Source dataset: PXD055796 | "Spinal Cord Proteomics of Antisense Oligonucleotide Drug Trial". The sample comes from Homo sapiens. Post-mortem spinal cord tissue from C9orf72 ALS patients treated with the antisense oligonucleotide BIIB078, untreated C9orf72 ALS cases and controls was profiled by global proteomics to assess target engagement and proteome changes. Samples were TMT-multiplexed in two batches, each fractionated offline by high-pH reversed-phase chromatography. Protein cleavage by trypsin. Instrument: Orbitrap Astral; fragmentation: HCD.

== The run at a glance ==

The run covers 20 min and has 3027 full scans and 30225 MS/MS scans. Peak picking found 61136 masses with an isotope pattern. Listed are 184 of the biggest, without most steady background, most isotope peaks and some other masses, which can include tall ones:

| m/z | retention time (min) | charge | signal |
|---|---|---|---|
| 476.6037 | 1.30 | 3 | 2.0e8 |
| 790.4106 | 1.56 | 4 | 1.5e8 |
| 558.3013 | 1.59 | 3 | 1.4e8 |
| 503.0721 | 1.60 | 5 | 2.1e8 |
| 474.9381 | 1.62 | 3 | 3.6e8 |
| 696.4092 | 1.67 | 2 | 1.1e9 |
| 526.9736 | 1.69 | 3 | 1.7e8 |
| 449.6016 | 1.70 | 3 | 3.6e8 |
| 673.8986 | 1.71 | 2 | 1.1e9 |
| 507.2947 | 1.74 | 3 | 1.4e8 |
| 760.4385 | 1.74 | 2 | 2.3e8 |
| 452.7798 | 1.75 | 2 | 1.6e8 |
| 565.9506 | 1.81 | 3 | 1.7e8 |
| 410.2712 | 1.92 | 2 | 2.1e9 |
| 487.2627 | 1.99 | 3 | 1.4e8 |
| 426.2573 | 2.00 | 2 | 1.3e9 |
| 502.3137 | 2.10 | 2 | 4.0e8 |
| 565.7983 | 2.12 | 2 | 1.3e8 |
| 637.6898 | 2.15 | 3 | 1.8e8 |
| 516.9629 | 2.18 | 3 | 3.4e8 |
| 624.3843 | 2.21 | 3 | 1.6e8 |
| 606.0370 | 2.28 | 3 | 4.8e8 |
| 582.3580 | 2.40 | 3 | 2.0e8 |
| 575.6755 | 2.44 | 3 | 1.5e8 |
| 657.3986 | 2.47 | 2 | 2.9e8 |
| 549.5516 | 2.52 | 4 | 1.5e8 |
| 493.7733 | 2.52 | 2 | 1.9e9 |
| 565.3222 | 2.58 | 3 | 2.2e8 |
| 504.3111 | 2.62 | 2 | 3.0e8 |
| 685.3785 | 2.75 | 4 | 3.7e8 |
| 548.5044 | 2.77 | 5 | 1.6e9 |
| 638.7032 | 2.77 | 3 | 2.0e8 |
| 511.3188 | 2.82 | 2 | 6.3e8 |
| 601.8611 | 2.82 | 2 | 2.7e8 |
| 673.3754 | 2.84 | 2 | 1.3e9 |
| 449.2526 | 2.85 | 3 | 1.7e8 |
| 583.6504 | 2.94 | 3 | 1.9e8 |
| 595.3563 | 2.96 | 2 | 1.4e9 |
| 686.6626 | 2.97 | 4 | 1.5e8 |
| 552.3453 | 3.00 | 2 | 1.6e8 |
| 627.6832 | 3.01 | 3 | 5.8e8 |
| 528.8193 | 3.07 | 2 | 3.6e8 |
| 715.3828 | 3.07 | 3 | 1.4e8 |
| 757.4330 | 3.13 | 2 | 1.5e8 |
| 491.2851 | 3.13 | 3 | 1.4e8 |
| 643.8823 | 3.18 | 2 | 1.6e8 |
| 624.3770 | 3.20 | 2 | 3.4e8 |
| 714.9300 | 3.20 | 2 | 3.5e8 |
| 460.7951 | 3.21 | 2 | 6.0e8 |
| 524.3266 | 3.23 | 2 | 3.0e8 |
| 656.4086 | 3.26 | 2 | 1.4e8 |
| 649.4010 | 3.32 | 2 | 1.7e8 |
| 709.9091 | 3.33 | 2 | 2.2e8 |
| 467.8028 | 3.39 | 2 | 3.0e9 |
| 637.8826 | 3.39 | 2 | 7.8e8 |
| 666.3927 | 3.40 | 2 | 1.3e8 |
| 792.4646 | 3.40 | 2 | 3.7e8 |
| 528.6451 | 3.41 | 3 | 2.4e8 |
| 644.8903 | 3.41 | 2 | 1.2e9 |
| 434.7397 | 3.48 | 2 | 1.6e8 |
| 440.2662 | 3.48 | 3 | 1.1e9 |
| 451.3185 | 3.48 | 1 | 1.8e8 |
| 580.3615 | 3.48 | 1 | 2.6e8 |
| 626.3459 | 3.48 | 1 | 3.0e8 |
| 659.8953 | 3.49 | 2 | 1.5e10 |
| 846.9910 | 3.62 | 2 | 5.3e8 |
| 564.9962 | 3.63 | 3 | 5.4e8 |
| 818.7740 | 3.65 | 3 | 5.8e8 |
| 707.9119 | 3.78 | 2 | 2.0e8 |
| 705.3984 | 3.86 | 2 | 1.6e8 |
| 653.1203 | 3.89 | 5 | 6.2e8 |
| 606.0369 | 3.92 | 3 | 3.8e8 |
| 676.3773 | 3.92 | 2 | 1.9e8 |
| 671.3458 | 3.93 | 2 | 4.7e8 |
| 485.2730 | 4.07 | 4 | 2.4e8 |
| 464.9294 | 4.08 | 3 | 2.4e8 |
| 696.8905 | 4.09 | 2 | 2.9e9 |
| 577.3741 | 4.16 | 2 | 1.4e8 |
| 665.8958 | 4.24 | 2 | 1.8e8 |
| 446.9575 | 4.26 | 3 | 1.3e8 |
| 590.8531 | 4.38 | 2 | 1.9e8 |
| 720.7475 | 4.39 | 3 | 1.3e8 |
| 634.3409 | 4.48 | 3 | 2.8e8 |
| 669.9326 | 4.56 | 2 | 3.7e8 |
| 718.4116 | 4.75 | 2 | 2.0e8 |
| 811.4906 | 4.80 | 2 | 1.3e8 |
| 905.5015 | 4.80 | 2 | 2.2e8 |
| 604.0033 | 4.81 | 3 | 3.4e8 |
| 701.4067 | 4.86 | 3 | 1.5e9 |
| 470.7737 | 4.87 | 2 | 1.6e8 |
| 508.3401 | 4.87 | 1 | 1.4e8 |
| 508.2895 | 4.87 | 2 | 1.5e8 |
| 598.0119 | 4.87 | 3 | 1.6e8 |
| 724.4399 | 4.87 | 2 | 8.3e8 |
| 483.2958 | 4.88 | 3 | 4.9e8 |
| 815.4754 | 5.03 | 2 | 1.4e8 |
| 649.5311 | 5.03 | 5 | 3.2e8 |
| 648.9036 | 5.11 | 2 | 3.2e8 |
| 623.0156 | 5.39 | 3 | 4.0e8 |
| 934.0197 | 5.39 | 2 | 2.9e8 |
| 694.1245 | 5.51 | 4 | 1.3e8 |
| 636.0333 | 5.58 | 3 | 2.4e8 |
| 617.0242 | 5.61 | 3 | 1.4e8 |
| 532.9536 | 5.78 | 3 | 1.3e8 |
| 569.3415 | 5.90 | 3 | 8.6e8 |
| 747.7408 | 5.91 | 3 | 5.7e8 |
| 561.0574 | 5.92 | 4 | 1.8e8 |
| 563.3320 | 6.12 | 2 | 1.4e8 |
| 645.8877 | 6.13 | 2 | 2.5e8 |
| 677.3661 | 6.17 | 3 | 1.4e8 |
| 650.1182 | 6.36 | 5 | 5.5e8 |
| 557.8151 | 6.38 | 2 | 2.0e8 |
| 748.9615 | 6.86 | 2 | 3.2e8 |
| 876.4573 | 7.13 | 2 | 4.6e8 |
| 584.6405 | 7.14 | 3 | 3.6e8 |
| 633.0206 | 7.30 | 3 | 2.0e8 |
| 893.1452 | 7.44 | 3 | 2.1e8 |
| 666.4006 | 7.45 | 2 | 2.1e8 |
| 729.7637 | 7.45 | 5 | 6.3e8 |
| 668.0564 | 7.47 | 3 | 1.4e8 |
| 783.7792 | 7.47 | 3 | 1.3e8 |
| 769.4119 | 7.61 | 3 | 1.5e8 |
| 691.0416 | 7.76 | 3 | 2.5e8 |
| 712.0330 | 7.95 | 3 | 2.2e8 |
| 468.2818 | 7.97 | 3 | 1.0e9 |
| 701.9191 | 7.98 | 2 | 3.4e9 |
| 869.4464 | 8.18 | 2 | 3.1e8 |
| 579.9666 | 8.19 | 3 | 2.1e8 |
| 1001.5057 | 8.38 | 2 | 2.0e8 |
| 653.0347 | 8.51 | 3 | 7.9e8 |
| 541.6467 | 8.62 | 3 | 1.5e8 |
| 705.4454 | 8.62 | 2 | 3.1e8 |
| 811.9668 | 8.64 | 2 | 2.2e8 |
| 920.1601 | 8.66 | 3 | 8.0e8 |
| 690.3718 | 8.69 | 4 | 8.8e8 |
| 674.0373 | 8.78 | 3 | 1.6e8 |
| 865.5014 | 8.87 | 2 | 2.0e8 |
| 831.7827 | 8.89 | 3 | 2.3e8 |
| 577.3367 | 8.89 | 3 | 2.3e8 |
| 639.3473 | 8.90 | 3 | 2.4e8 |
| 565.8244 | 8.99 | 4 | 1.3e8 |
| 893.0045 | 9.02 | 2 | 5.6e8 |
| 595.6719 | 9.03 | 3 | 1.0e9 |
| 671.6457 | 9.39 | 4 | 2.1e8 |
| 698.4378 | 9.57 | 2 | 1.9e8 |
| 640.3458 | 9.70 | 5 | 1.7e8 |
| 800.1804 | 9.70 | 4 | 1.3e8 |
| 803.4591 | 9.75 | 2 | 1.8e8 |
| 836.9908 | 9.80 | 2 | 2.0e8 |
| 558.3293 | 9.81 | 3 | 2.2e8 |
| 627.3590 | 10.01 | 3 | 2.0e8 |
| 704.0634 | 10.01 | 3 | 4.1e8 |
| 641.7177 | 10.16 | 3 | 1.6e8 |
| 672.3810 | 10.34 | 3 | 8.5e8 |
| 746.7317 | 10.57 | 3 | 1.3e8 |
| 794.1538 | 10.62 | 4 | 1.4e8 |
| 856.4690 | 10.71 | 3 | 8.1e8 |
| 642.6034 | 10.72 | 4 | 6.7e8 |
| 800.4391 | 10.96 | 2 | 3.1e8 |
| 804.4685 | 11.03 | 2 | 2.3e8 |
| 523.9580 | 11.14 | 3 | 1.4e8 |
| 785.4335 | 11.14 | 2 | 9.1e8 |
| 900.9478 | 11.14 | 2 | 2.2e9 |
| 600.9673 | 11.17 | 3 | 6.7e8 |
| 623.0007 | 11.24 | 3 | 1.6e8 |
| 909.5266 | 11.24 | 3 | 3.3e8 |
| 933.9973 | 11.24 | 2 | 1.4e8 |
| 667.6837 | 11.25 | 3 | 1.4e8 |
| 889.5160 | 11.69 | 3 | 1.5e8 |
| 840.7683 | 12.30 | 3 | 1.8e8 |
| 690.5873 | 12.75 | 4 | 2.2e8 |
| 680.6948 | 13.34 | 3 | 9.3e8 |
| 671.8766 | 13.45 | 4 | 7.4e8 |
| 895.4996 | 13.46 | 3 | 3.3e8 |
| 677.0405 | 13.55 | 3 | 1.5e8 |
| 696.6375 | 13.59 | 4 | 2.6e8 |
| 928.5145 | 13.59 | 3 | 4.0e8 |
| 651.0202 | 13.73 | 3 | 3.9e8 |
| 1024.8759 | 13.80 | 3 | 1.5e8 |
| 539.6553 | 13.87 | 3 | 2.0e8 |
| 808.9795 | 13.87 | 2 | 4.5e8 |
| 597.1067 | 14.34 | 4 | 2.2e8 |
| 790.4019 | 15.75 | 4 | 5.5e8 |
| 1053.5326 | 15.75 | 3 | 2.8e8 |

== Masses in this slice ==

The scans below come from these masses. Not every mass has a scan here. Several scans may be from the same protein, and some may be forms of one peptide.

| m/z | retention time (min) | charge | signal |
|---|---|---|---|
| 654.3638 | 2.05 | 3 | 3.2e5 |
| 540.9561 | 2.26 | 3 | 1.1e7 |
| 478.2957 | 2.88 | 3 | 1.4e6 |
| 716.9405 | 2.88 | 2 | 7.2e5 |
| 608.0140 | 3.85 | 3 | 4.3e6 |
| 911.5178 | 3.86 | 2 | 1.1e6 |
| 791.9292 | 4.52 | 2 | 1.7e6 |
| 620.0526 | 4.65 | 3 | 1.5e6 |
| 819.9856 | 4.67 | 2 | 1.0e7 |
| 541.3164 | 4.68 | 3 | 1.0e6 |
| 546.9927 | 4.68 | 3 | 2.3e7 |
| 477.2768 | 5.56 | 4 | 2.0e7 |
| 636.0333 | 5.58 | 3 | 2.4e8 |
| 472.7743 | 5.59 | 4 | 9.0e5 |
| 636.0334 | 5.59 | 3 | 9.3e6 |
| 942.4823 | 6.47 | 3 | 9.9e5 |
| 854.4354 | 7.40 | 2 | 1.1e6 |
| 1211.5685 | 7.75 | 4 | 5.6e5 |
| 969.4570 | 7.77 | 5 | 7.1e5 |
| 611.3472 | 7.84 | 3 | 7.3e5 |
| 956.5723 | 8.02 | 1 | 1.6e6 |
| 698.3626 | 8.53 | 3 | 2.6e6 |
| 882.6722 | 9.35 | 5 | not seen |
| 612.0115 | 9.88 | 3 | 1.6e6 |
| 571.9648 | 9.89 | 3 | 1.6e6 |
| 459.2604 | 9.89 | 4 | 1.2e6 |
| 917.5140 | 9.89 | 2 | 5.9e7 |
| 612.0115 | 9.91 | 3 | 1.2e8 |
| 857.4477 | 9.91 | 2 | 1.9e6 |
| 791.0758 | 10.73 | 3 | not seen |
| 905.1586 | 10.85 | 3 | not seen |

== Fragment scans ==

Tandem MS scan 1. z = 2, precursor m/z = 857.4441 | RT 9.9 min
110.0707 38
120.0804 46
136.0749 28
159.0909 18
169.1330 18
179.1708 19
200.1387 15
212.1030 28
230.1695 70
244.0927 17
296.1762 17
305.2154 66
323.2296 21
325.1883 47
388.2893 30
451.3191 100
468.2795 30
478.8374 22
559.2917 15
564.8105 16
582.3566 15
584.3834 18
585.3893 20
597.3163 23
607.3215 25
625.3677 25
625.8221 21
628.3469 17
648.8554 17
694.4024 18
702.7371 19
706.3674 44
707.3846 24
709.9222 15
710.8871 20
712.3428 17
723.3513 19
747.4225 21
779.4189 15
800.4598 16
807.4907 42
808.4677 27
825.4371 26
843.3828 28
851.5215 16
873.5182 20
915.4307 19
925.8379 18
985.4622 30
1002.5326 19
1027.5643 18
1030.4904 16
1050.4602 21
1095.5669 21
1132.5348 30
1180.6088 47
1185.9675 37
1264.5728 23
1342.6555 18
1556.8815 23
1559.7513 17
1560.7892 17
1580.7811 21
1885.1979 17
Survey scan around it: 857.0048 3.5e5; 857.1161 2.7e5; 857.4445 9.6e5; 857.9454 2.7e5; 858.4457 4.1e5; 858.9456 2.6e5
Peptide call: [TMTpro]-YEDMAAFMK[TMTpro]
Reliability: very strong, 99%
Source protein: 14-3-3 protein sigma (SFN, P31947)
Assignments: y1 (451.3191), y2 (582.3566), y4 (800.4598), y6 (1002.5326), y7^2+ (559.2917), b1 (468.2795), b2 (597.3163), b3 (712.3428), b4 (843.3828), b6 (985.4622), b7 (1132.5348), immonium F (120.0804), immonium Y (136.0749), cleaved tag (305.2154)

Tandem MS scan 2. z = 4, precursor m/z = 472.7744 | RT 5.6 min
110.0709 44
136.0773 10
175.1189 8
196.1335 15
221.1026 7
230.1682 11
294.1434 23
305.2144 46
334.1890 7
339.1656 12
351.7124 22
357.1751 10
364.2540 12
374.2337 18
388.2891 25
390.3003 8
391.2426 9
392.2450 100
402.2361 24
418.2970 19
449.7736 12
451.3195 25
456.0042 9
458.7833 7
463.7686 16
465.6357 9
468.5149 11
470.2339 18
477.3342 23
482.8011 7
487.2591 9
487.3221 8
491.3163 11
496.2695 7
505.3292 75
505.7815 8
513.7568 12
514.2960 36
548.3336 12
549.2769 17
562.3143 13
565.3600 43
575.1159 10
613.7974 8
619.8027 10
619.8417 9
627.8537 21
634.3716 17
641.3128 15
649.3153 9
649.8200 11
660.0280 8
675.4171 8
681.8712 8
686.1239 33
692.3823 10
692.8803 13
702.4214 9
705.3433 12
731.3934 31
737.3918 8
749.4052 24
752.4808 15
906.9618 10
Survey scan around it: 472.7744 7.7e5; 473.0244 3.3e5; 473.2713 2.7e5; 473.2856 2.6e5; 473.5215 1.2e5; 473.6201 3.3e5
Peptide call: [TMTpro]-SLED[Dehydrated]LQLTHNK[TMTpro]
Reliability: weak, 55%
Could also be: [TMTpro]-SLEDLQLT[Dehydrated]HNK[TMTpro] - very weak, 25%
Source protein: Lumican (LUM, P51884)
Assignments (top candidate): y1 (451.3195), y2 (565.3600), y3 (702.4214), y3^2+ (351.7124), y4^2+ (402.2361), y5^2+ (458.7833), y8^2+ (627.8537), y9^2+ (692.3823), b1 (392.2450), b2 (505.3292), b3 (634.3716), b4 (731.3934), y2-17 (548.3336), y5-18^2+ (449.7736), y6-17^2+ (514.2960), b2-18 (487.3221), a1 (364.2540), a2 (477.3342), prec-17^4+ (468.5149), int(D[Dehydrated]LQ) (339.1656), immonium H (110.0709), cleaved tag (305.2144), y9^2+ isotope (692.8803)

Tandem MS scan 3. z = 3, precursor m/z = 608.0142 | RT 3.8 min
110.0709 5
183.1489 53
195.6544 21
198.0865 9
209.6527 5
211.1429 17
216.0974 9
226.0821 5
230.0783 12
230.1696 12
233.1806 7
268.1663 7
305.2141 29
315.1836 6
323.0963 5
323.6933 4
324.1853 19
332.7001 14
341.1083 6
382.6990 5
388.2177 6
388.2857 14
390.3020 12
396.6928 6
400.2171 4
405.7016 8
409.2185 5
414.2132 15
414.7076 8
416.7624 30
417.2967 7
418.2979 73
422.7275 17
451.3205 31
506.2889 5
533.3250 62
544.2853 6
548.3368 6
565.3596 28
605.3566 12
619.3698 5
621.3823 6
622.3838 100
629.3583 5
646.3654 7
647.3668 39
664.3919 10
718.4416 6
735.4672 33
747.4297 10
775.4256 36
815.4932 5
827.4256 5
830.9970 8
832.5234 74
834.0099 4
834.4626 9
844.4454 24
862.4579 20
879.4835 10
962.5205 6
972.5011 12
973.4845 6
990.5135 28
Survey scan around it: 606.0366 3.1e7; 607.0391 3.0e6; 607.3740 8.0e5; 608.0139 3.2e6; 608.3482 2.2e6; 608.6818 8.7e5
Peptide call: [TMTpro]-IDNQSQPLGNK[TMTpro]
Reliability: very strong, 99%
Source protein: Tropomodulin-1 (TMOD1, P28289)
Assignments: y1 (451.3205), y2 (565.3596), y3 (622.3838), y4 (735.4672), y5 (832.5234), y5^2+ (416.7624), b1 (418.2979), b2 (533.3250), b3 (647.3668), b4 (775.4256), b5 (862.4579), b6 (990.5135), y2-17 (548.3368), y3-17 (605.3566), y4-17 (718.4416), y5-17 (815.4932), b3-18 (629.3583), b5-18 (844.4454), b6-18 (972.5011), b6-17 (973.4845), a1 (390.3020), a3 (619.3698), a4 (747.4297), a5 (834.4626), a6 (962.5205), int(PL-28) (183.1489), int(QS-18) (198.0865), int(PL) (211.1429), int(QS) (216.0974), int(DN) (230.0783), int(PLG) (268.1663), cleaved tag (305.2141)

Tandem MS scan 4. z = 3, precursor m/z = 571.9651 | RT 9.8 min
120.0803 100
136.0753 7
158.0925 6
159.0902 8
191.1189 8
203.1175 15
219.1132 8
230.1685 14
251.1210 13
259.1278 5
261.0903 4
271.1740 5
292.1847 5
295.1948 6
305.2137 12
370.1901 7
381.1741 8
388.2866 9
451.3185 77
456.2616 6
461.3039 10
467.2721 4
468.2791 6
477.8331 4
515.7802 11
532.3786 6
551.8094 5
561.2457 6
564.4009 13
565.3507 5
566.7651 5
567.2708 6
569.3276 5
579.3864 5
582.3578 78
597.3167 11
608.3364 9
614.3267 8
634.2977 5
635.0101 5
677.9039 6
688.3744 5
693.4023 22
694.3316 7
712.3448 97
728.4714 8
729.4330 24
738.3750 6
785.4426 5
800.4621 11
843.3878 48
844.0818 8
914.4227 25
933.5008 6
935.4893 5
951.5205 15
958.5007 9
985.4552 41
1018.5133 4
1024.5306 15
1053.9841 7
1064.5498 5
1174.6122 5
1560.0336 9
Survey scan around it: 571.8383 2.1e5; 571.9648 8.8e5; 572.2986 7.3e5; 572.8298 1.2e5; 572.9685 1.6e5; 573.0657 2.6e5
Same neutral mass as scan 1, at another charge and at about the same time. Recurring here: scan 1's b1, b2, b3, b4, b6, y1, y2 and y4.
Peptide call: [TMTpro]-YEDMAAFMK[TMTpro]
Reliability: very strong, 99%
Source protein: 14-3-3 protein sigma (SFN, P31947)
Assignments: y1 (451.3185), y2 (582.3578), y3 (729.4330), y4 (800.4621), b1 (468.2791), b2 (597.3167), b3 (712.3448), b4 (843.3878), b5 (914.4227), b6 (985.4552), b3-18 (694.3316), a2 (569.3276), int(AF-28) (191.1189), int(AF) (219.1132), immonium F (120.0803), immonium Y (136.0753), cleaved tag (305.2137)

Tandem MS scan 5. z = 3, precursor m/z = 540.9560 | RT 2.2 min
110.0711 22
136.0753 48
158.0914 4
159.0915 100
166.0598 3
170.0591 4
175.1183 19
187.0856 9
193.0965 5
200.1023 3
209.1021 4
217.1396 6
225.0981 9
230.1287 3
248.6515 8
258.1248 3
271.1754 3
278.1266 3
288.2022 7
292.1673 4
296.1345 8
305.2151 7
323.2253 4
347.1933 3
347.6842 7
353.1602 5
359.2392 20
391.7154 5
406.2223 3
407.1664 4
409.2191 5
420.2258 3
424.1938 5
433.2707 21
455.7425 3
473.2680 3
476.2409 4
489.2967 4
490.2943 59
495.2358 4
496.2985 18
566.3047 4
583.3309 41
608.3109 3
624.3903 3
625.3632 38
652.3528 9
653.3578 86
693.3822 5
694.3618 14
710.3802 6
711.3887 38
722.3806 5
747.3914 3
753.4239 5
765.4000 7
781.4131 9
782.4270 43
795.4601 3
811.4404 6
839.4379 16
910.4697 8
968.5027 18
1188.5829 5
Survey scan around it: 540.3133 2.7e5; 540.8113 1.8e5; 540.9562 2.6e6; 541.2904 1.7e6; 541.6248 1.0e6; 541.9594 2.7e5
Peptide call: [TMTpro]-QGYWAQSHALR
Reliability: very strong, 99%
Source protein: TBC1 domain family member 24 (TBC1D24, Q9ULP9)
Assignments: y1 (175.1183), y2 (288.2022), y3 (359.2392), y4 (496.2985), y4^2+ (248.6515), y5 (583.3309), y5^2+ (292.1673), y6 (711.3887), y7 (782.4270), y7^2+ (391.7154), y8 (968.5027), y10 (1188.5829), b1 (433.2707), b2 (490.2943), b3 (653.3578), b4 (839.4379), b5 (910.4697), y1-17 (158.0914), y2-17 (271.1754), y5-17 (566.3047), y6-18 (693.3822), y6-17 (694.3618), y6-18^2+ (347.1933), y6-17^2+ (347.6842), y7-17 (765.4000), y8-17^2+ (476.2409), b2-17 (473.2680), a3 (625.3632), a4 (811.4404), int(AQ) (200.1023), int(HA) (209.1021), int(SH) (225.0981), int(WA-28) (230.1287), int(WA) (258.1248), int(SHA-18) (278.1266), int(SHA) (296.1345), int(SHAL) (409.2191), int(AQSH) (424.1938), immonium H (110.0711), immonium Y (136.0753), immonium W (159.0915), cleaved tag (305.2151)

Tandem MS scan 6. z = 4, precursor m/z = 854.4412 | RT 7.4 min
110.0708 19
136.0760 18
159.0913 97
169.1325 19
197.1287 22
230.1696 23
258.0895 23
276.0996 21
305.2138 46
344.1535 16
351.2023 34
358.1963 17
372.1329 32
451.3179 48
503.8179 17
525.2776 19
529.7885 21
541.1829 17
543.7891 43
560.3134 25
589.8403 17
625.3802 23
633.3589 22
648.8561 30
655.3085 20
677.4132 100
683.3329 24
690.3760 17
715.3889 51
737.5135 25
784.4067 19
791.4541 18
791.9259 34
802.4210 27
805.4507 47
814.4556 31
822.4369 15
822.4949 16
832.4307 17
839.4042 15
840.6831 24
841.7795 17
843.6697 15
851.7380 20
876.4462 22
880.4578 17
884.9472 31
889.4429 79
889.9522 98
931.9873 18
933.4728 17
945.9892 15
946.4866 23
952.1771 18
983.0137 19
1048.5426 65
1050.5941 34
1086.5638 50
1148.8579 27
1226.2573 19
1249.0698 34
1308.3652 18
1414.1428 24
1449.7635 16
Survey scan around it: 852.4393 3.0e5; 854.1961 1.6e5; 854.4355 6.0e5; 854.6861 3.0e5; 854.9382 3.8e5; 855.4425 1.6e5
Peptide call: [TMTpro]-C[Carbamidomethyl]LHSVGQPLTGQGEPVSQWPC[Carbamidomethyl]NPEK[TMTpro] at M+1
Reliability: strong, 90%
Assignments: y1 (451.3179), y3 (677.4132), y4 (791.4541), y6 (1048.5426), b3 (715.3889), b3^2+ (358.1963), b4 (802.4210), b7 (1086.5638), b7^2+ (543.7891), b9^2+ (648.8561), b12^2+ (791.9259), b14^2+ (884.9472), b15^2+ (933.4728), b16^2+ (983.0137), b2-18 (560.3134), b4-18 (784.4067), b10-18^2+ (690.3760), b14-17^2+ (876.4462), int(PV-28) (169.1325), int(PV) (197.1287), int(PC[Carbamidomethyl]) (258.0895), int(TGQG) (344.1535), int(PC[Carbamidomethyl]N) (372.1329), immonium H (110.0708), immonium W (159.0913), cleaved tag (305.2138)

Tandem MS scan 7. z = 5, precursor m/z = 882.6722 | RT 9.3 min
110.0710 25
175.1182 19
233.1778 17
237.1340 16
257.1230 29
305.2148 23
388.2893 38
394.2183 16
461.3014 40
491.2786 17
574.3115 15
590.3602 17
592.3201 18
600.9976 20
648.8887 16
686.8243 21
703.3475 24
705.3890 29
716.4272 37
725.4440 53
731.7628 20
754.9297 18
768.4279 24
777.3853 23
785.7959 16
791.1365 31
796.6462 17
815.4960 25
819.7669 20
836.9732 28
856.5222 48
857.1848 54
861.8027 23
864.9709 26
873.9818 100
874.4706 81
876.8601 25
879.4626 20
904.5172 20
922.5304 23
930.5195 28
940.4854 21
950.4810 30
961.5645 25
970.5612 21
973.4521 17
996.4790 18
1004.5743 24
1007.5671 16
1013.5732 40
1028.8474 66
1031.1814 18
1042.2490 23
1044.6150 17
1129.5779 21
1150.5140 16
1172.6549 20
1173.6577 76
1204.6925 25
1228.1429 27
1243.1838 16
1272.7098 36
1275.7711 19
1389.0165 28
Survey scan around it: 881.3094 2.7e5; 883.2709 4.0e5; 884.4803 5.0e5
Peptide call: none found

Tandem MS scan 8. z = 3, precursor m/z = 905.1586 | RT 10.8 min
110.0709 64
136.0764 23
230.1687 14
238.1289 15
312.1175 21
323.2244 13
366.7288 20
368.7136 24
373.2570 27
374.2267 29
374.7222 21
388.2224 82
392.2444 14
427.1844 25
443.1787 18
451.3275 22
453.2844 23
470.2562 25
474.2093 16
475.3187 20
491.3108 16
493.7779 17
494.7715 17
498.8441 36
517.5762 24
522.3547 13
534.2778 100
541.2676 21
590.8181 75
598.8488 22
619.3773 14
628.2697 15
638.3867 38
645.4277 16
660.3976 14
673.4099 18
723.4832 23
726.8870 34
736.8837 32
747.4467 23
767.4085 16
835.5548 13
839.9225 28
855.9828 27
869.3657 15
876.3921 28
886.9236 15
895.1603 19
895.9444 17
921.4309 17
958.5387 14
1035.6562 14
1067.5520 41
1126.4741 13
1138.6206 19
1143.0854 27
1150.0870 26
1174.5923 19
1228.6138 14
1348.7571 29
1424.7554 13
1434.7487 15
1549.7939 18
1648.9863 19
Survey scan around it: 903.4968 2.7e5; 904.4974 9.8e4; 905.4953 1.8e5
Peptide call: [TMTpro]-SVFHYEIANSPEEAISLAK[TMTpro]
Reliability: very strong, 99%
Source protein: 14-3-3 protein sigma (SFN, P31947)
Assignments: y1 (451.3275), y2 (522.3547), y5 (835.5548), y7 (1035.6562), y10 (1348.7571), b1 (392.2444), b2 (491.3108), b3 (638.3867), b4^2+ (388.2224), b6 (1067.5520), b6^2+ (534.2778), b7^2+ (590.8181), b10^2+ (726.8870), b11 (1549.7939), b12^2+ (839.9225), b10-18 (1434.7487), b13-17^2+ (895.9444), int(PEEA) (427.1844), int(SPEE) (443.1787), immonium H (110.0709), immonium Y (136.0764)

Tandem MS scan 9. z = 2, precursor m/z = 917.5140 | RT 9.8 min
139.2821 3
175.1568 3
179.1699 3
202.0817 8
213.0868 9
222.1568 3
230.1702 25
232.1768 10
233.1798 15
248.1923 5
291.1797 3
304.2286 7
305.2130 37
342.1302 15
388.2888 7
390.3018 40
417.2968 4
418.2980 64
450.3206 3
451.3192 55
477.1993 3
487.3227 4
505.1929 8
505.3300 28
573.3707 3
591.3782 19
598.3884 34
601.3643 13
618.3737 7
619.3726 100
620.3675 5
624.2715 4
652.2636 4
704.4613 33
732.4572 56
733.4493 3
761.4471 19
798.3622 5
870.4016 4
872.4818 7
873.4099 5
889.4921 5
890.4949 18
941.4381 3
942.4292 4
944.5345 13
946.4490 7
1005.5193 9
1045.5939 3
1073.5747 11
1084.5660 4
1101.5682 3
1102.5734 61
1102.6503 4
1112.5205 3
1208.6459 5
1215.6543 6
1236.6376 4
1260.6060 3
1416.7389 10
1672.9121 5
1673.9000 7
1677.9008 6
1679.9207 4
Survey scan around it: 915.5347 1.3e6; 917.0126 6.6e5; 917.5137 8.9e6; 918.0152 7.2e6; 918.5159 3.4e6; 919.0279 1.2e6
Peptide call: [TMTpro]-ISNIPDEYFK[TMTpro]
Reliability: very strong, 99%
Source protein: Lumican (LUM, P51884)
Assignments: y1 (451.3192), y2 (598.3884), y3 (761.4471), y4 (890.4949), y5 (1005.5193), y6 (1102.5734), y7 (1215.6543), y9 (1416.7389), b1 (418.2980), b2 (505.3300), b3 (619.3726), b4 (732.4572), b6 (944.5345), b7 (1073.5747), b8 (1236.6376), y4-18 (872.4818), y6-18 (1084.5660), b2-18 (487.3227), b3-18 (601.3643), a1 (390.3018), a3 (591.3782), a4 (704.4613), a8 (1208.6459), int(SN) (202.0817), int(PD) (213.0868), int(PDE) (342.1302), int(PDEY) (505.1929), int(PDEYF) (652.2636), cleaved tag (305.2130)

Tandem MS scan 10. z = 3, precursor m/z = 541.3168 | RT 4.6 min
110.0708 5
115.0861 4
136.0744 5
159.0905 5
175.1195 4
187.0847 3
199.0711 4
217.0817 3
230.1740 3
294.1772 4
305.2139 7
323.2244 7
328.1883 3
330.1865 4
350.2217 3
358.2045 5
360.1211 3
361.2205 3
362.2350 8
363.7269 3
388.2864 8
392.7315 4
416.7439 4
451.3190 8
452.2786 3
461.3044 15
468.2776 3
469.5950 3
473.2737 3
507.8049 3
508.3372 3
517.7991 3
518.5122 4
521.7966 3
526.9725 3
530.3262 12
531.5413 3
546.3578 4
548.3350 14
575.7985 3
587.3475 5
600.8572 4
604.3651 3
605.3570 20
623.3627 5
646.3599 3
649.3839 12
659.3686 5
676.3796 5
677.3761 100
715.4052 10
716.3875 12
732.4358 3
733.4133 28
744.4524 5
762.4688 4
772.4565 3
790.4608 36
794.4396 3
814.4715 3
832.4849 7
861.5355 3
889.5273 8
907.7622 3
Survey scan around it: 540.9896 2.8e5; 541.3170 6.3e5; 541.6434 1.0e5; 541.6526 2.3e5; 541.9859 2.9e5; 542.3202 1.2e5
Peptide call: [TMTpro]-GVSEIVQN[Ammonia-loss]GK[TMTpro]
Reliability: moderate, 70%
Source protein: Fatty acid-binding protein, liver (FABP1, P07148), if the peptide is right
Assignments: y1 (451.3190), y2 (508.3372), y3 (605.3570), y4 (733.4133), y5 (832.4849), y5^2+ (416.7439), b1 (362.2350), b2 (461.3044), b3 (548.3350), b4 (677.3761), b5 (790.4608), b6 (889.5273), y3-18 (587.3475), y4-18 (715.4052), y4-17 (716.3875), b3-18 (530.3262), b4-18 (659.3686), b5-18 (772.4565), a4 (649.3839), a5 (762.4688), a6 (861.5355), int(SE-18) (199.0711), int(SE) (217.0817), cleaved tag (305.2139)

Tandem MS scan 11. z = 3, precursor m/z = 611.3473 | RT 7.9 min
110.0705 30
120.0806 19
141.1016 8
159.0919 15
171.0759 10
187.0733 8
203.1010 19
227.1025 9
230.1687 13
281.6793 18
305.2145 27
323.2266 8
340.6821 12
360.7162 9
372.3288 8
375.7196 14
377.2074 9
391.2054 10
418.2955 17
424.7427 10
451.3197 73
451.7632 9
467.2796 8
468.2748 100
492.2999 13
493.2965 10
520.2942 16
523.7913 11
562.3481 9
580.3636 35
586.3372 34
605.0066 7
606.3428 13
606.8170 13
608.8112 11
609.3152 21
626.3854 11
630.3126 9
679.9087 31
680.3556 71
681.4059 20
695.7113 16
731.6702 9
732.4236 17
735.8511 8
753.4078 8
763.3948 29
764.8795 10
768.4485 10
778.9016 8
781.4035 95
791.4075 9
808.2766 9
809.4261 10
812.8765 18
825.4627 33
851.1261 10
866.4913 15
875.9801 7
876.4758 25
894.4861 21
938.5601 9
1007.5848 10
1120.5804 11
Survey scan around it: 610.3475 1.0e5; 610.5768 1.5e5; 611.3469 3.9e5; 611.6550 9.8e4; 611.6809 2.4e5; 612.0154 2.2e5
Peptide call: [TMTpro]-YPDTLLGSTEK[TMTpro]
Reliability: very strong, 99%
Source protein: A-type voltage-gated potassium channel KCND3 (KCND3, Q9UK17)
Assignments: y1 (451.3197), y2 (580.3636), y3 (681.4059), y4 (768.4485), y5 (825.4627), y6 (938.5601), b1 (468.2748), b3 (680.3556), b4 (781.4035), b5 (894.4861), b6 (1007.5848), y2-18 (562.3481), y2-18^2+ (281.6793), y4-18^2+ (375.7196), b4-18 (763.3948), b5-18 (876.4758), a4 (753.4078), a5 (866.4913), cleaved tag (305.2145)

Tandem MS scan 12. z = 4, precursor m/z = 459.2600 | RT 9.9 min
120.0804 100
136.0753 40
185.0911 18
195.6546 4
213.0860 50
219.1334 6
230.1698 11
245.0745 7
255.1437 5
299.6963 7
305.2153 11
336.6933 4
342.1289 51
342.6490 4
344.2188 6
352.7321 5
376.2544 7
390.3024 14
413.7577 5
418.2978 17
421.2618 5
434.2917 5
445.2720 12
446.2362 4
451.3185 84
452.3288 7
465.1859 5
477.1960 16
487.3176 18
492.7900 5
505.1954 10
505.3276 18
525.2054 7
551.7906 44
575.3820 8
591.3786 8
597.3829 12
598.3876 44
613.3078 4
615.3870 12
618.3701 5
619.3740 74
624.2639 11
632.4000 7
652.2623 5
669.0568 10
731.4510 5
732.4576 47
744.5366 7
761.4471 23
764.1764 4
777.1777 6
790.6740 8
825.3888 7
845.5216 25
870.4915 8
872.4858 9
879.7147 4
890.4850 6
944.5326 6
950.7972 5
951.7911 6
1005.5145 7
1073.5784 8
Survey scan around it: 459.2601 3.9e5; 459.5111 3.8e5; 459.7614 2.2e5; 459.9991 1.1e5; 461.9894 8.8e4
Same neutral mass as scan 9, in a different charge state and at about the same time. Shared peaks include that scan's b4, b6, b7, y1, y2, y3, y4 and y5.
Peptide call: [TMTpro]-ISNIPDEYFK[TMTpro]
Reliability: very strong, 99%
Source protein: Lumican (LUM, P51884)
Assignments: y1 (451.3185), y2 (598.3876), y2^2+ (299.6963), y3 (761.4471), y4 (890.4850), y5 (1005.5145), y6^2+ (551.7906), b1 (418.2978), b2 (505.3276), b3 (619.3740), b4 (732.4576), b6 (944.5326), b7 (1073.5784), y1-17 (434.2917), y4-18 (872.4858), b2-18 (487.3176), a1 (390.3024), a3 (591.3786), int(PD-28) (185.0911), int(PD) (213.0860), int(DE) (245.0745), int(PDE) (342.1289), int(PDEYF) (652.2623), immonium F (120.0804), immonium Y (136.0753), cleaved tag (305.2153)

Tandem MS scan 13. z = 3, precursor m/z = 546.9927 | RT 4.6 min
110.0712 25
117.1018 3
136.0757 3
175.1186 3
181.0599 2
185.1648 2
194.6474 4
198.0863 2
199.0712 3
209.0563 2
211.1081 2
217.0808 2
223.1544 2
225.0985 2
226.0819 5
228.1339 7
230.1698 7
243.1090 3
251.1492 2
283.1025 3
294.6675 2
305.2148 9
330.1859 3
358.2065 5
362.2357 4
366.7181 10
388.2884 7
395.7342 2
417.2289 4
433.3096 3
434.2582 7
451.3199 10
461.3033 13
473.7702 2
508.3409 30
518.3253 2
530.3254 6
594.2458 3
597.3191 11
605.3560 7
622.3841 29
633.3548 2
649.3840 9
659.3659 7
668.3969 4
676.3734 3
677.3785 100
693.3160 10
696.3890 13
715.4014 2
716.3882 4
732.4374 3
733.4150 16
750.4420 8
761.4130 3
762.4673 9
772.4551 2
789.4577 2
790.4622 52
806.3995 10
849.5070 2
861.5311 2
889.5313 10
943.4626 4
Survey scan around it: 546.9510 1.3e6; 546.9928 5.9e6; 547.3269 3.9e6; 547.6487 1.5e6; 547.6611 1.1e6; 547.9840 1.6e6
Peptide call: [TMTpro]-GVSEIVQNGK[TMTpro]
Reliability: very strong, 99%
Source protein: Fatty acid-binding protein, liver (FABP1, P07148)
Assignments: y1 (451.3199), y2 (508.3409), y3 (622.3841), y4 (750.4420), y5 (849.5070), b1 (362.2357), b2 (461.3033), b4 (677.3785), b5 (790.4622), b6 (889.5313), y3-17 (605.3560), y4-17 (733.4150), b3-18 (530.3254), b4-18 (659.3659), b5-18 (772.4551), a2 (433.3096), a4 (649.3840), a5 (762.4673), a6 (861.5311), int(SE-18) (199.0712), int(SE) (217.0808), int(VQ) (228.1339), int(QN) (243.1090), cleaved tag (305.2148)
Probable co-eluting peptide: [TMTpro]-EYVHLVC[Carbamidomethyl]QMR/3 at m/z 546.95, with y1 (175.1186), y4 (594.2458), b2 (597.3191), y5 (693.3160), b3 (696.3890), y6 (806.3995), y7 (943.4626)

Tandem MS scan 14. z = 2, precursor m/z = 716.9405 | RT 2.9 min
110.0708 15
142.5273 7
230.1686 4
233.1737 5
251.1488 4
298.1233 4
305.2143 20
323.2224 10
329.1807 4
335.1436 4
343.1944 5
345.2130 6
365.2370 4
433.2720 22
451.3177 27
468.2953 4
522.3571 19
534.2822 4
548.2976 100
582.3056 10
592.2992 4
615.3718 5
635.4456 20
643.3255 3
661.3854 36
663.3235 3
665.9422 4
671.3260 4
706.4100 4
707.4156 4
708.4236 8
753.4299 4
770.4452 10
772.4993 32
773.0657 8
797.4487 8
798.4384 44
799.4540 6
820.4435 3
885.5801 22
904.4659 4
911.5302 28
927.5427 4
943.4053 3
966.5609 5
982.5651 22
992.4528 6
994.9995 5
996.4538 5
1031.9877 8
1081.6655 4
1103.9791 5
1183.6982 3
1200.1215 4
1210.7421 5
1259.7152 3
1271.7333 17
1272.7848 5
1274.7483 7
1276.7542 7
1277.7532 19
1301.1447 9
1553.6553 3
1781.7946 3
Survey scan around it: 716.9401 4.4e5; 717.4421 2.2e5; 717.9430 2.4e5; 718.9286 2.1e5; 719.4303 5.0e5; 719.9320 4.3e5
Peptide call: [TMTpro]-QDIHLAK[TMTpro]
Reliability: very strong, 99%
Source protein: Protein sel-1 homolog 1 (SEL1L, Q9UBV2)
Assignments: y1 (451.3177), y2 (522.3571), y3 (635.4456), y4 (772.4993), y5 (885.5801), b1 (433.2720), b2 (548.2976), b3 (661.3854), b4 (798.4384), b5 (911.5302), b6 (982.5651), a4 (770.4452), prec-17^2+ (708.4236), int(IH) (251.1488), immonium H (110.0708), cleaved tag (305.2143)

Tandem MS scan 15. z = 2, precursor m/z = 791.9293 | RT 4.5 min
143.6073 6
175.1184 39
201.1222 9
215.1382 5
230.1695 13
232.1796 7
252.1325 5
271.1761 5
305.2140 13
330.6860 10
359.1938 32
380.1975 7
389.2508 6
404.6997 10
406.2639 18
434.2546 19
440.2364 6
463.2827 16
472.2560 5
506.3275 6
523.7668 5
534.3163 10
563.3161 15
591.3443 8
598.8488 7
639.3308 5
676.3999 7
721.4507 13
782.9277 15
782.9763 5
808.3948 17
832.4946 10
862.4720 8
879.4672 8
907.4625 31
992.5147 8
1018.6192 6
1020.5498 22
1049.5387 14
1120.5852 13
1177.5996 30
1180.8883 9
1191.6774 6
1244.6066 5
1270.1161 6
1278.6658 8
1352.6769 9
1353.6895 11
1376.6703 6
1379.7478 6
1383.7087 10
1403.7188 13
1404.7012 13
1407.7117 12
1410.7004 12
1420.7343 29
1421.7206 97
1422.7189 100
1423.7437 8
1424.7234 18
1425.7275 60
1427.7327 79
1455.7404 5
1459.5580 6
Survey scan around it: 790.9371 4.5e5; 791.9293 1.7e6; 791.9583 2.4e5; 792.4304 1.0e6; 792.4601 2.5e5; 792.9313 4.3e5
Peptide call: [TMTpro]-TGAGC[Carbamidomethyl]GVLSSTLR
Reliability: very strong, 99%
Source protein: Ribonuclease inhibitor (RNH1, P13489)
Assignments: y1 (175.1184), y3 (389.2508), y5 (563.3161), y6 (676.3999), y8 (832.4946), y9 (992.5147), y10 (1049.5387), y11 (1120.5852), y12 (1177.5996), b1 (406.2639), b2 (463.2827), b3 (534.3163), b4 (591.3443), b6 (808.3948), b7 (907.4625), b8 (1020.5498), y2-17 (271.1761), a3 (506.3275), a7 (879.4672), prec-18^2+ (782.9277), cleaved tag (305.2140)

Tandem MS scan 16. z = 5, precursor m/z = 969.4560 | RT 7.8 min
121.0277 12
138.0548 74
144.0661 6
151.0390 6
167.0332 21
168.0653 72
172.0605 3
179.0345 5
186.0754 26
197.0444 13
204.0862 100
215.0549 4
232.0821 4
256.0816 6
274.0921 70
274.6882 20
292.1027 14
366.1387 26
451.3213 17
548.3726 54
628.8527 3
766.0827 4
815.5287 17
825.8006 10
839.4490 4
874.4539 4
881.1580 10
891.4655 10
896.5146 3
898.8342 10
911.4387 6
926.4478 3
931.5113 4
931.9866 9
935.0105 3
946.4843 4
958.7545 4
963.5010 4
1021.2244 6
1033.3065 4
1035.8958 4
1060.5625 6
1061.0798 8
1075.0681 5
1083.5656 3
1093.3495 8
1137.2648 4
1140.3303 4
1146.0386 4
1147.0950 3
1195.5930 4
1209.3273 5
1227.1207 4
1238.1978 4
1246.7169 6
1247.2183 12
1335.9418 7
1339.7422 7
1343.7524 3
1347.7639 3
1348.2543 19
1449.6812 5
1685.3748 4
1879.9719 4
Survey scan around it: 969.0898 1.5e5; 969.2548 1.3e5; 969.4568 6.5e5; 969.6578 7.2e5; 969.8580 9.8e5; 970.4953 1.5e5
Peptide call: unknown

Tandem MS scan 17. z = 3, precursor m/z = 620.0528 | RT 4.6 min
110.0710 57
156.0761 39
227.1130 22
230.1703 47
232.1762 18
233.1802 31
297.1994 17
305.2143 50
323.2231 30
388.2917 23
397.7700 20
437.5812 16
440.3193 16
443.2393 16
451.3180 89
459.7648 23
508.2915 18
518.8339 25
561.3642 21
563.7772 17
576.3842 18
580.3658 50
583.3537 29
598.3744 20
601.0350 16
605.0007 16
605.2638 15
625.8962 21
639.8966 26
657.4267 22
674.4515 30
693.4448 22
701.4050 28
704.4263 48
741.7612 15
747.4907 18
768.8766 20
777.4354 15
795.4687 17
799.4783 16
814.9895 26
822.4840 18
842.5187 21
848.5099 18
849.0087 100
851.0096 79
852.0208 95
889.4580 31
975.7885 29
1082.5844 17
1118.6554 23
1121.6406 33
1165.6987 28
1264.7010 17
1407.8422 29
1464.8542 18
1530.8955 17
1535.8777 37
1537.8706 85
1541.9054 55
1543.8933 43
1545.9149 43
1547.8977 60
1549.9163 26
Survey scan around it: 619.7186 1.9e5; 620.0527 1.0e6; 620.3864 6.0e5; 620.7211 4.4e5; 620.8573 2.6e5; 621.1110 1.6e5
Peptide call: [TMTpro]-K[TMTpro]GIEELEK[TMTpro]
Reliability: very strong, 99%
Source protein: Spastin (SPAST, Q9UBP0)
Assignments: y1 (451.3180), y2 (580.3658), y3 (693.4448), y4 (822.4840), y7 (1121.6406), b2^2+ (397.7700), b4^2+ (518.8339), b5 (1165.6987), b5^2+ (583.3537), b6^2+ (639.8966), b7 (1407.8422), b7^2+ (704.4263), cleaved tag (305.2143)

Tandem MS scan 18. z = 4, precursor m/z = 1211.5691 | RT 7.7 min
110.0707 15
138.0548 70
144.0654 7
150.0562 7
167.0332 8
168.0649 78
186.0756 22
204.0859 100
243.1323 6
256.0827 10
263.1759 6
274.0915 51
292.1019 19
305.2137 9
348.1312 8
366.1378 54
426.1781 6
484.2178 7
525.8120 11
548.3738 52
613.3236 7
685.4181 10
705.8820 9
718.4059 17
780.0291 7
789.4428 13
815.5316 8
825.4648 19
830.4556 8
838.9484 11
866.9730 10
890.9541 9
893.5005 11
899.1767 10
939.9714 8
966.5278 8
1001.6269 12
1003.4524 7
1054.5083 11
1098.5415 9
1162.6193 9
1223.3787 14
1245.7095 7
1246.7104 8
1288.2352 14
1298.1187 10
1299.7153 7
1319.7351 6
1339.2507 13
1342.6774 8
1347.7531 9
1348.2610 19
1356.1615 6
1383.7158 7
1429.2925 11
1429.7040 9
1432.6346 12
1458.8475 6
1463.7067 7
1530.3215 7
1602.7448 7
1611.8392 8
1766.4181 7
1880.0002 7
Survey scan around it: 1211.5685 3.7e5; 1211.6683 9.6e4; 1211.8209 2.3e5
Peptide call: [TMTpro]-LHINHNNLTESVGPLPK[TMTpro] carrying about 2352 Da of N-glycan of unsettled composition
Reliability: strong, 90%
Source protein: Lumican (LUM, P51884)
Assignments: y2 (548.3738), y5 (815.5316), y7 (1001.6269), y11 (1458.8475), b12^2+ (838.9484), b12-17^2+ (830.4556), oxonium HexNAc fragment (138.0548), oxonium HexNAc fragment (144.0654), oxonium HexNAc-2H2O (168.0649), oxonium HexNAc-H2O (186.0756), oxonium HexNAc (204.0859), oxonium NeuAc-H2O (274.0915), oxonium NeuAc (292.1019), oxonium HexHexNAc (366.1378), Y2^3+ (966.5278), Y1^2+ (1347.7531), Y3^2+ (1530.3215), immonium H (110.0707), cleaved tag (305.2137), Y1^2+ isotope (1348.2610)

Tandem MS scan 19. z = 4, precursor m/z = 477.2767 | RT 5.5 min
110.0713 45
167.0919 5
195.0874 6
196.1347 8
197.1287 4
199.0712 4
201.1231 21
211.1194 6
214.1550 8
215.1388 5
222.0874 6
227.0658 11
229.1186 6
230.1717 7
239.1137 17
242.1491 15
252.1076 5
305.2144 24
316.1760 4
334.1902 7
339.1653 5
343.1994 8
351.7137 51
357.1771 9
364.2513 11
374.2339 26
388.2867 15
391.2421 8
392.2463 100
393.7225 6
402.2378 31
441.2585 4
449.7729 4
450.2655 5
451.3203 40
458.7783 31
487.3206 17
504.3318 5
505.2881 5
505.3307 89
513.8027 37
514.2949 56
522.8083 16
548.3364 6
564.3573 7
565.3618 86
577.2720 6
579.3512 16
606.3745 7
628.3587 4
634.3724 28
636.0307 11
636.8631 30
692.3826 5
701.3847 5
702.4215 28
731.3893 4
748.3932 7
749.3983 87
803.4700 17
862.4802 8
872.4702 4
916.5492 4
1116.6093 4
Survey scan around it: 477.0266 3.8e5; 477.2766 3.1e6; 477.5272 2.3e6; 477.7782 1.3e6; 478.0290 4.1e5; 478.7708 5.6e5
Peptide call: [TMTpro]-SLEDLQLTHNK[TMTpro]
Reliability: very strong, 99%
Source protein: Lumican (LUM, P51884)
Assignments: y1 (451.3203), y2 (565.3618), y3 (702.4215), y3^2+ (351.7137), y4 (803.4700), y4^2+ (402.2378), y5 (916.5492), y5^2+ (458.7783), y6^2+ (522.8083), y7^2+ (579.3512), y8^2+ (636.8631), y9^2+ (701.3847), b1 (392.2463), b2 (505.3307), b3 (634.3724), b4 (749.3983), b5 (862.4802), y2-17 (548.3364), y3-17^2+ (343.1994), y4-17^2+ (393.7225), y5-18^2+ (449.7729), y5-17^2+ (450.2655), y6-18^2+ (513.8027), y6-17^2+ (514.2949), y9-18^2+ (692.3826), b2-18 (487.3206), b4-18 (731.3893), a1 (364.2513), a3 (606.3745), prec^3+ (636.0307), int(LT-18) (197.1287), int(DL-28) (201.1231), int(TH-28) (211.1194), int(LQ-28) (214.1550), int(LT) (215.1388), int(DL) (229.1186), int(TH) (239.1137), int(LQ) (242.1491), int(HN) (252.1076), int(DLQ) (357.1771), immonium H (110.0713), cleaved tag (305.2144)

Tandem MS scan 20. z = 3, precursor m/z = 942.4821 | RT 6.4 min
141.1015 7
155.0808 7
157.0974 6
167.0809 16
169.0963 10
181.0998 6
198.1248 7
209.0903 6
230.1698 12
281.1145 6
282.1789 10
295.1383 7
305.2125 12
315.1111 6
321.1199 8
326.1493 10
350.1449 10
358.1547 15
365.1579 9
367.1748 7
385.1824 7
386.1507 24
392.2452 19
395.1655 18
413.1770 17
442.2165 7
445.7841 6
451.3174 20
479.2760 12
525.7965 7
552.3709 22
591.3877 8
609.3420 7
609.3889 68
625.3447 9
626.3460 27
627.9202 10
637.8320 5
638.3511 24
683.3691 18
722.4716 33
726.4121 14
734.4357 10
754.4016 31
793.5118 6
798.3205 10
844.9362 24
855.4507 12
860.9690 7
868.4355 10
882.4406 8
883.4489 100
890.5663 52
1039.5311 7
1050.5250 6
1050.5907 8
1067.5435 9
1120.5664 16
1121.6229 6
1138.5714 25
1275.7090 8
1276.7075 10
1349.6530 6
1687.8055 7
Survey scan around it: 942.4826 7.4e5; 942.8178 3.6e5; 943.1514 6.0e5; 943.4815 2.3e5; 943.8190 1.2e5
Peptide call: [TMTpro]-SSFGAEPSAPGGGGSPGAC[Carbamidomethyl]PALGTK[TMTpro]
Reliability: very strong, 99%
Source protein: Reticulon-3 (RTN3, O95197)
Assignments: y1 (451.3174), y2 (552.3709), y3 (609.3889), y4 (722.4716), y5 (793.5118), y6 (890.5663), y6^2+ (445.7841), y7 (1050.5907), y7^2+ (525.7965), y8 (1121.6229), y10 (1275.7090), y10^2+ (638.3511), b1 (392.2452), b2 (479.2760), b3 (626.3460), b4 (683.3691), b5 (754.4016), b6 (883.4489), b8 (1067.5435), b9 (1138.5714), b12 (1349.6530), y3-18 (591.3877), b9-18 (1120.5664), a5 (726.4121), a6 (855.4507), a8 (1039.5311), int(AP-28) (141.1015), int(PG) (155.0808), int(AP) (169.0963), int(PAL) (282.1789), int(PGAC[Carbamidomethyl]) (386.1507), int(PGGGGS) (413.1770), cleaved tag (305.2125), y10 isotope (1276.7075)

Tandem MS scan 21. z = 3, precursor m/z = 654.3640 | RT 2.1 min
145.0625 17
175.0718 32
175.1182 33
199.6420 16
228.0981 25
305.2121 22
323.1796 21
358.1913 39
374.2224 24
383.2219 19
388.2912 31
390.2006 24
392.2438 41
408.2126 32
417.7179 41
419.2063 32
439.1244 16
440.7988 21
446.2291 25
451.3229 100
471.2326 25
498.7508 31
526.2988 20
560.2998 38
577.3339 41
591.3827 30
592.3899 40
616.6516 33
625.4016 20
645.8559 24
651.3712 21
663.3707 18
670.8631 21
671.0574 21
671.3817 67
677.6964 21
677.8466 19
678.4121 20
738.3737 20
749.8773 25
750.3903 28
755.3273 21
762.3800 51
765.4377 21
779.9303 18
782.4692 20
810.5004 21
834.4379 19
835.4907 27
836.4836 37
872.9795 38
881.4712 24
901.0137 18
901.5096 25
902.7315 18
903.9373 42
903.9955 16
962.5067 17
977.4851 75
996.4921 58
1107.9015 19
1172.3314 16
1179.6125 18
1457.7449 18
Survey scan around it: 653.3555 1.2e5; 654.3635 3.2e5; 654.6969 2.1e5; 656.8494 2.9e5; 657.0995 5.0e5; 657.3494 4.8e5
Peptide call: [TMTpro]-SPSSSTGSIASSRK[TMTpro] at M+1
Reliability: weak, 45%
Source protein: Disintegrin and metalloproteinase domain-containing protein 22 (ADAM22, Q9P0K1), if the peptide is right
Assignments: y1 (451.3229), b1 (392.2438), b4 (663.3707), b5 (750.3903), b10 (1179.6125), y5-17 (835.4907), b8-18 (977.4851), cleaved tag (305.2121)

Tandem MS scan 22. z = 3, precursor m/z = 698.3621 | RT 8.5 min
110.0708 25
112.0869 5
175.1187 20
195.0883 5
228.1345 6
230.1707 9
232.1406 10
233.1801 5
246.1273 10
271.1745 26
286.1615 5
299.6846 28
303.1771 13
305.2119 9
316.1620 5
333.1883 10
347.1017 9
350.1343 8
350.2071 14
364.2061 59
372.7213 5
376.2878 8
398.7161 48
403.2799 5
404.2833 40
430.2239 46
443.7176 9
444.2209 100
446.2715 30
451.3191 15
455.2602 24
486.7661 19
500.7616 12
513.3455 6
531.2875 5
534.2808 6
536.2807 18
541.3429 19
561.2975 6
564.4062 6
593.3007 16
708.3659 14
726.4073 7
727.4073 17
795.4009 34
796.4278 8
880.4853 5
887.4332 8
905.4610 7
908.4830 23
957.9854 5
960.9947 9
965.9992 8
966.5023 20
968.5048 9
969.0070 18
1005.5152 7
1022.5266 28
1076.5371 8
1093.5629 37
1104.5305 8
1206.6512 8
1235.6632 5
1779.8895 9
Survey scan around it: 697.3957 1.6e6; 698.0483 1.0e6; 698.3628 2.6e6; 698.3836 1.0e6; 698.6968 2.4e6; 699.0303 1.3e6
Peptide call: [TMTpro]-VHGEC[Carbamidomethyl]IANLSFDITGR
Reliability: very strong, 99%
Source protein: Transducin beta-like protein 2 (TBL2, Q9Y4P3)
Assignments: y1 (175.1187), y2 (232.1406), y3 (333.1883), y4 (446.2715), y5 (561.2975), y6 (708.3659), y7 (795.4009), y8 (908.4830), y9 (1022.5266), y10 (1093.5629), y11 (1206.6512), b1 (404.2833), b2 (541.3429), b2^2+ (271.1745), b3^2+ (299.6846), b4 (727.4073), b4^2+ (364.2061), b5 (887.4332), b5^2+ (444.2209), b6^2+ (500.7616), b7^2+ (536.2807), b8^2+ (593.3007), y3-17 (316.1620), y10-17 (1076.5371), a1 (376.2878), a2 (513.3455), int(HG) (195.0883), int(NL) (228.1345), int(GEC[Carbamidomethyl]) (347.1017), int(SFD) (350.1343), immonium H (110.0708), immonium R-17 (112.0869), cleaved tag (305.2119)

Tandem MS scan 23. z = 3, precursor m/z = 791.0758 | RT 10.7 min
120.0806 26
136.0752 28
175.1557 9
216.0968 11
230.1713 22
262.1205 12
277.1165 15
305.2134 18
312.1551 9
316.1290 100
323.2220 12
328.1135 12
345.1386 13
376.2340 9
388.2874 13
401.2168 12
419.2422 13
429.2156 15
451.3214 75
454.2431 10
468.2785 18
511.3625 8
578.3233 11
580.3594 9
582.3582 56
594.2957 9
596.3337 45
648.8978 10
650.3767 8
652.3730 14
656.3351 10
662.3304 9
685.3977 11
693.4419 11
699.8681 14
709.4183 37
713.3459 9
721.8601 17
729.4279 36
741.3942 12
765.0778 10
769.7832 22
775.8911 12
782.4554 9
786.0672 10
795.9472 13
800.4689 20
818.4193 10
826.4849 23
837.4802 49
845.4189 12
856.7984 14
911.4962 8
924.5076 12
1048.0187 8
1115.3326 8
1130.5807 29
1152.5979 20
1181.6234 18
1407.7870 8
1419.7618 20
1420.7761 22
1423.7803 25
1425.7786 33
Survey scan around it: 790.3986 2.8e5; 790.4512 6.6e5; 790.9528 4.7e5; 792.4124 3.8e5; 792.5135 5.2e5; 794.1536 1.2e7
Peptide call: [TMTpro]-YQLQSQENFEAFMK[TMTpro]
Reliability: very strong, 99%
Source protein: Fatty acid-binding protein, liver (FABP1, P07148)
Assignments: y1 (451.3214), y2 (582.3582), y3 (729.4279), y4 (800.4689), b1 (468.2785), b2 (596.3337), b3 (709.4183), b4 (837.4802), b5 (924.5076), b7 (1181.6234), y4-18 (782.4554), y5-18 (911.4962), b2-18 (578.3233), int(SQE) (345.1386), immonium F (120.0806), immonium Y (136.0752), cleaved tag (305.2134)

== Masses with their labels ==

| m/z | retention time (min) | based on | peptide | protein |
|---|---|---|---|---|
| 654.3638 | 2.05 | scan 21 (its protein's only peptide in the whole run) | [TMTpro]-SPSSSTGSIASSRK[TMTpro] at M+1 (only a guess) | ADAM22, if the peptide is right (rests on one peptide) |
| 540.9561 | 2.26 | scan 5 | [TMTpro]-QGYWAQSHALR | TBC1D24 |
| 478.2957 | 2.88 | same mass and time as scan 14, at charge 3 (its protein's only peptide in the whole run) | [TMTpro]-QDIHLAK[TMTpro] | SEL1L (rests on one peptide) |
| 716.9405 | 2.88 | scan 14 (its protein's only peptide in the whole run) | [TMTpro]-QDIHLAK[TMTpro] | SEL1L (rests on one peptide) |
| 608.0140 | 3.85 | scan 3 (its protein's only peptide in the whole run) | [TMTpro]-IDNQSQPLGNK[TMTpro] | TMOD1 (rests on one peptide) |
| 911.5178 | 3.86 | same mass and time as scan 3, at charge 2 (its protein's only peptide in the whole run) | [TMTpro]-IDNQSQPLGNK[TMTpro] | TMOD1 (rests on one peptide) |
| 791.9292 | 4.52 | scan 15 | [TMTpro]-TGAGC[Carbamidomethyl]GVLSSTLR | RNH1 |
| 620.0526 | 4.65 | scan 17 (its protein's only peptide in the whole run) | [TMTpro]-K[TMTpro]GIEELEK[TMTpro] | SPAST (rests on one peptide) |
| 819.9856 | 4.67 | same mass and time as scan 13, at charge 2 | [TMTpro]-GVSEIVQNGK[TMTpro] | FABP1 |
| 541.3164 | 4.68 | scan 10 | [TMTpro]-GVSEIVQN[Ammonia-loss]GK[TMTpro] (uncertain) | FABP1, if the peptide is right |
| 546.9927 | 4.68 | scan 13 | [TMTpro]-GVSEIVQNGK[TMTpro] | FABP1 |
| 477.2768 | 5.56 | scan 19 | [TMTpro]-SLEDLQLTHNK[TMTpro] | LUM |
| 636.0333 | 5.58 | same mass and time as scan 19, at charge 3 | [TMTpro]-SLEDLQLTHNK[TMTpro] | LUM |
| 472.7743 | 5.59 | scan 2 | [TMTpro]-SLED[Dehydrated]LQLTHNK[TMTpro] (site uncertain) | LUM |
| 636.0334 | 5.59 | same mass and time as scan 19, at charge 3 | [TMTpro]-SLEDLQLTHNK[TMTpro] | LUM |
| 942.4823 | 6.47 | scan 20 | [TMTpro]-SSFGAEPSAPGGGGSPGAC[Carbamidomethyl]PALGTK[TMTpro] | RTN3 |
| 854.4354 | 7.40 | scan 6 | [TMTpro]-C[Carbamidomethyl]LHSVGQPLTGQGEPVSQWPC[Carbamidomethyl]NPEK[TMTpro] at M+1 | - |
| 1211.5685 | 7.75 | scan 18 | [TMTpro]-LHINHNNLTESVGPLPK[TMTpro] with an N-glycan of about 2352 Da, composition not settled | LUM |
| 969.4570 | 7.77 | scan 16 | unassigned | - |
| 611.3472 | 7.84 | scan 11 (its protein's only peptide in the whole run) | [TMTpro]-YPDTLLGSTEK[TMTpro] | KCND3 (rests on one peptide) |
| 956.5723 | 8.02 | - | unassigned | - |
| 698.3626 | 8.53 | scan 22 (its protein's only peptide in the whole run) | [TMTpro]-VHGEC[Carbamidomethyl]IANLSFDITGR | TBL2 (rests on one peptide) |
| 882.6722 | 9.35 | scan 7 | unassigned | - |
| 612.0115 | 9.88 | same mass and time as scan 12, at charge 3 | [TMTpro]-ISNIPDEYFK[TMTpro] | LUM |
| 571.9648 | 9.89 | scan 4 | [TMTpro]-YEDMAAFMK[TMTpro] | SFN |
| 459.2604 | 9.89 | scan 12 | [TMTpro]-ISNIPDEYFK[TMTpro] | LUM |
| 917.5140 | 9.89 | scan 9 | [TMTpro]-ISNIPDEYFK[TMTpro] | LUM |
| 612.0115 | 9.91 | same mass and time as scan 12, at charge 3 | [TMTpro]-ISNIPDEYFK[TMTpro] | LUM |
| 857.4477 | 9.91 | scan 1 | [TMTpro]-YEDMAAFMK[TMTpro] | SFN |
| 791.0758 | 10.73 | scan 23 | [TMTpro]-YQLQSQENFEAFMK[TMTpro] | FABP1 |
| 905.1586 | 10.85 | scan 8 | [TMTpro]-SVFHYEIANSPEEAISLAK[TMTpro] | SFN |

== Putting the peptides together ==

- Scans 1, 4 and 8: 2 peptides of 14-3-3 protein sigma (SFN, P31947). These scans cover residues 19-27 and 177-195 of its 248 residues.
- Scans 2, 9, 12, 18 and 19: 3 peptides of Lumican (LUM, P51884). These scans cover residues 121-148 and 217-226 of its 338 residues.
- Scans 13 and 23: 2 peptides of Fatty acid-binding protein, liver (FABP1, P07148). These scans cover residues 7-20 and 37-46 of its 127 residues. Scan 10 may belong here too.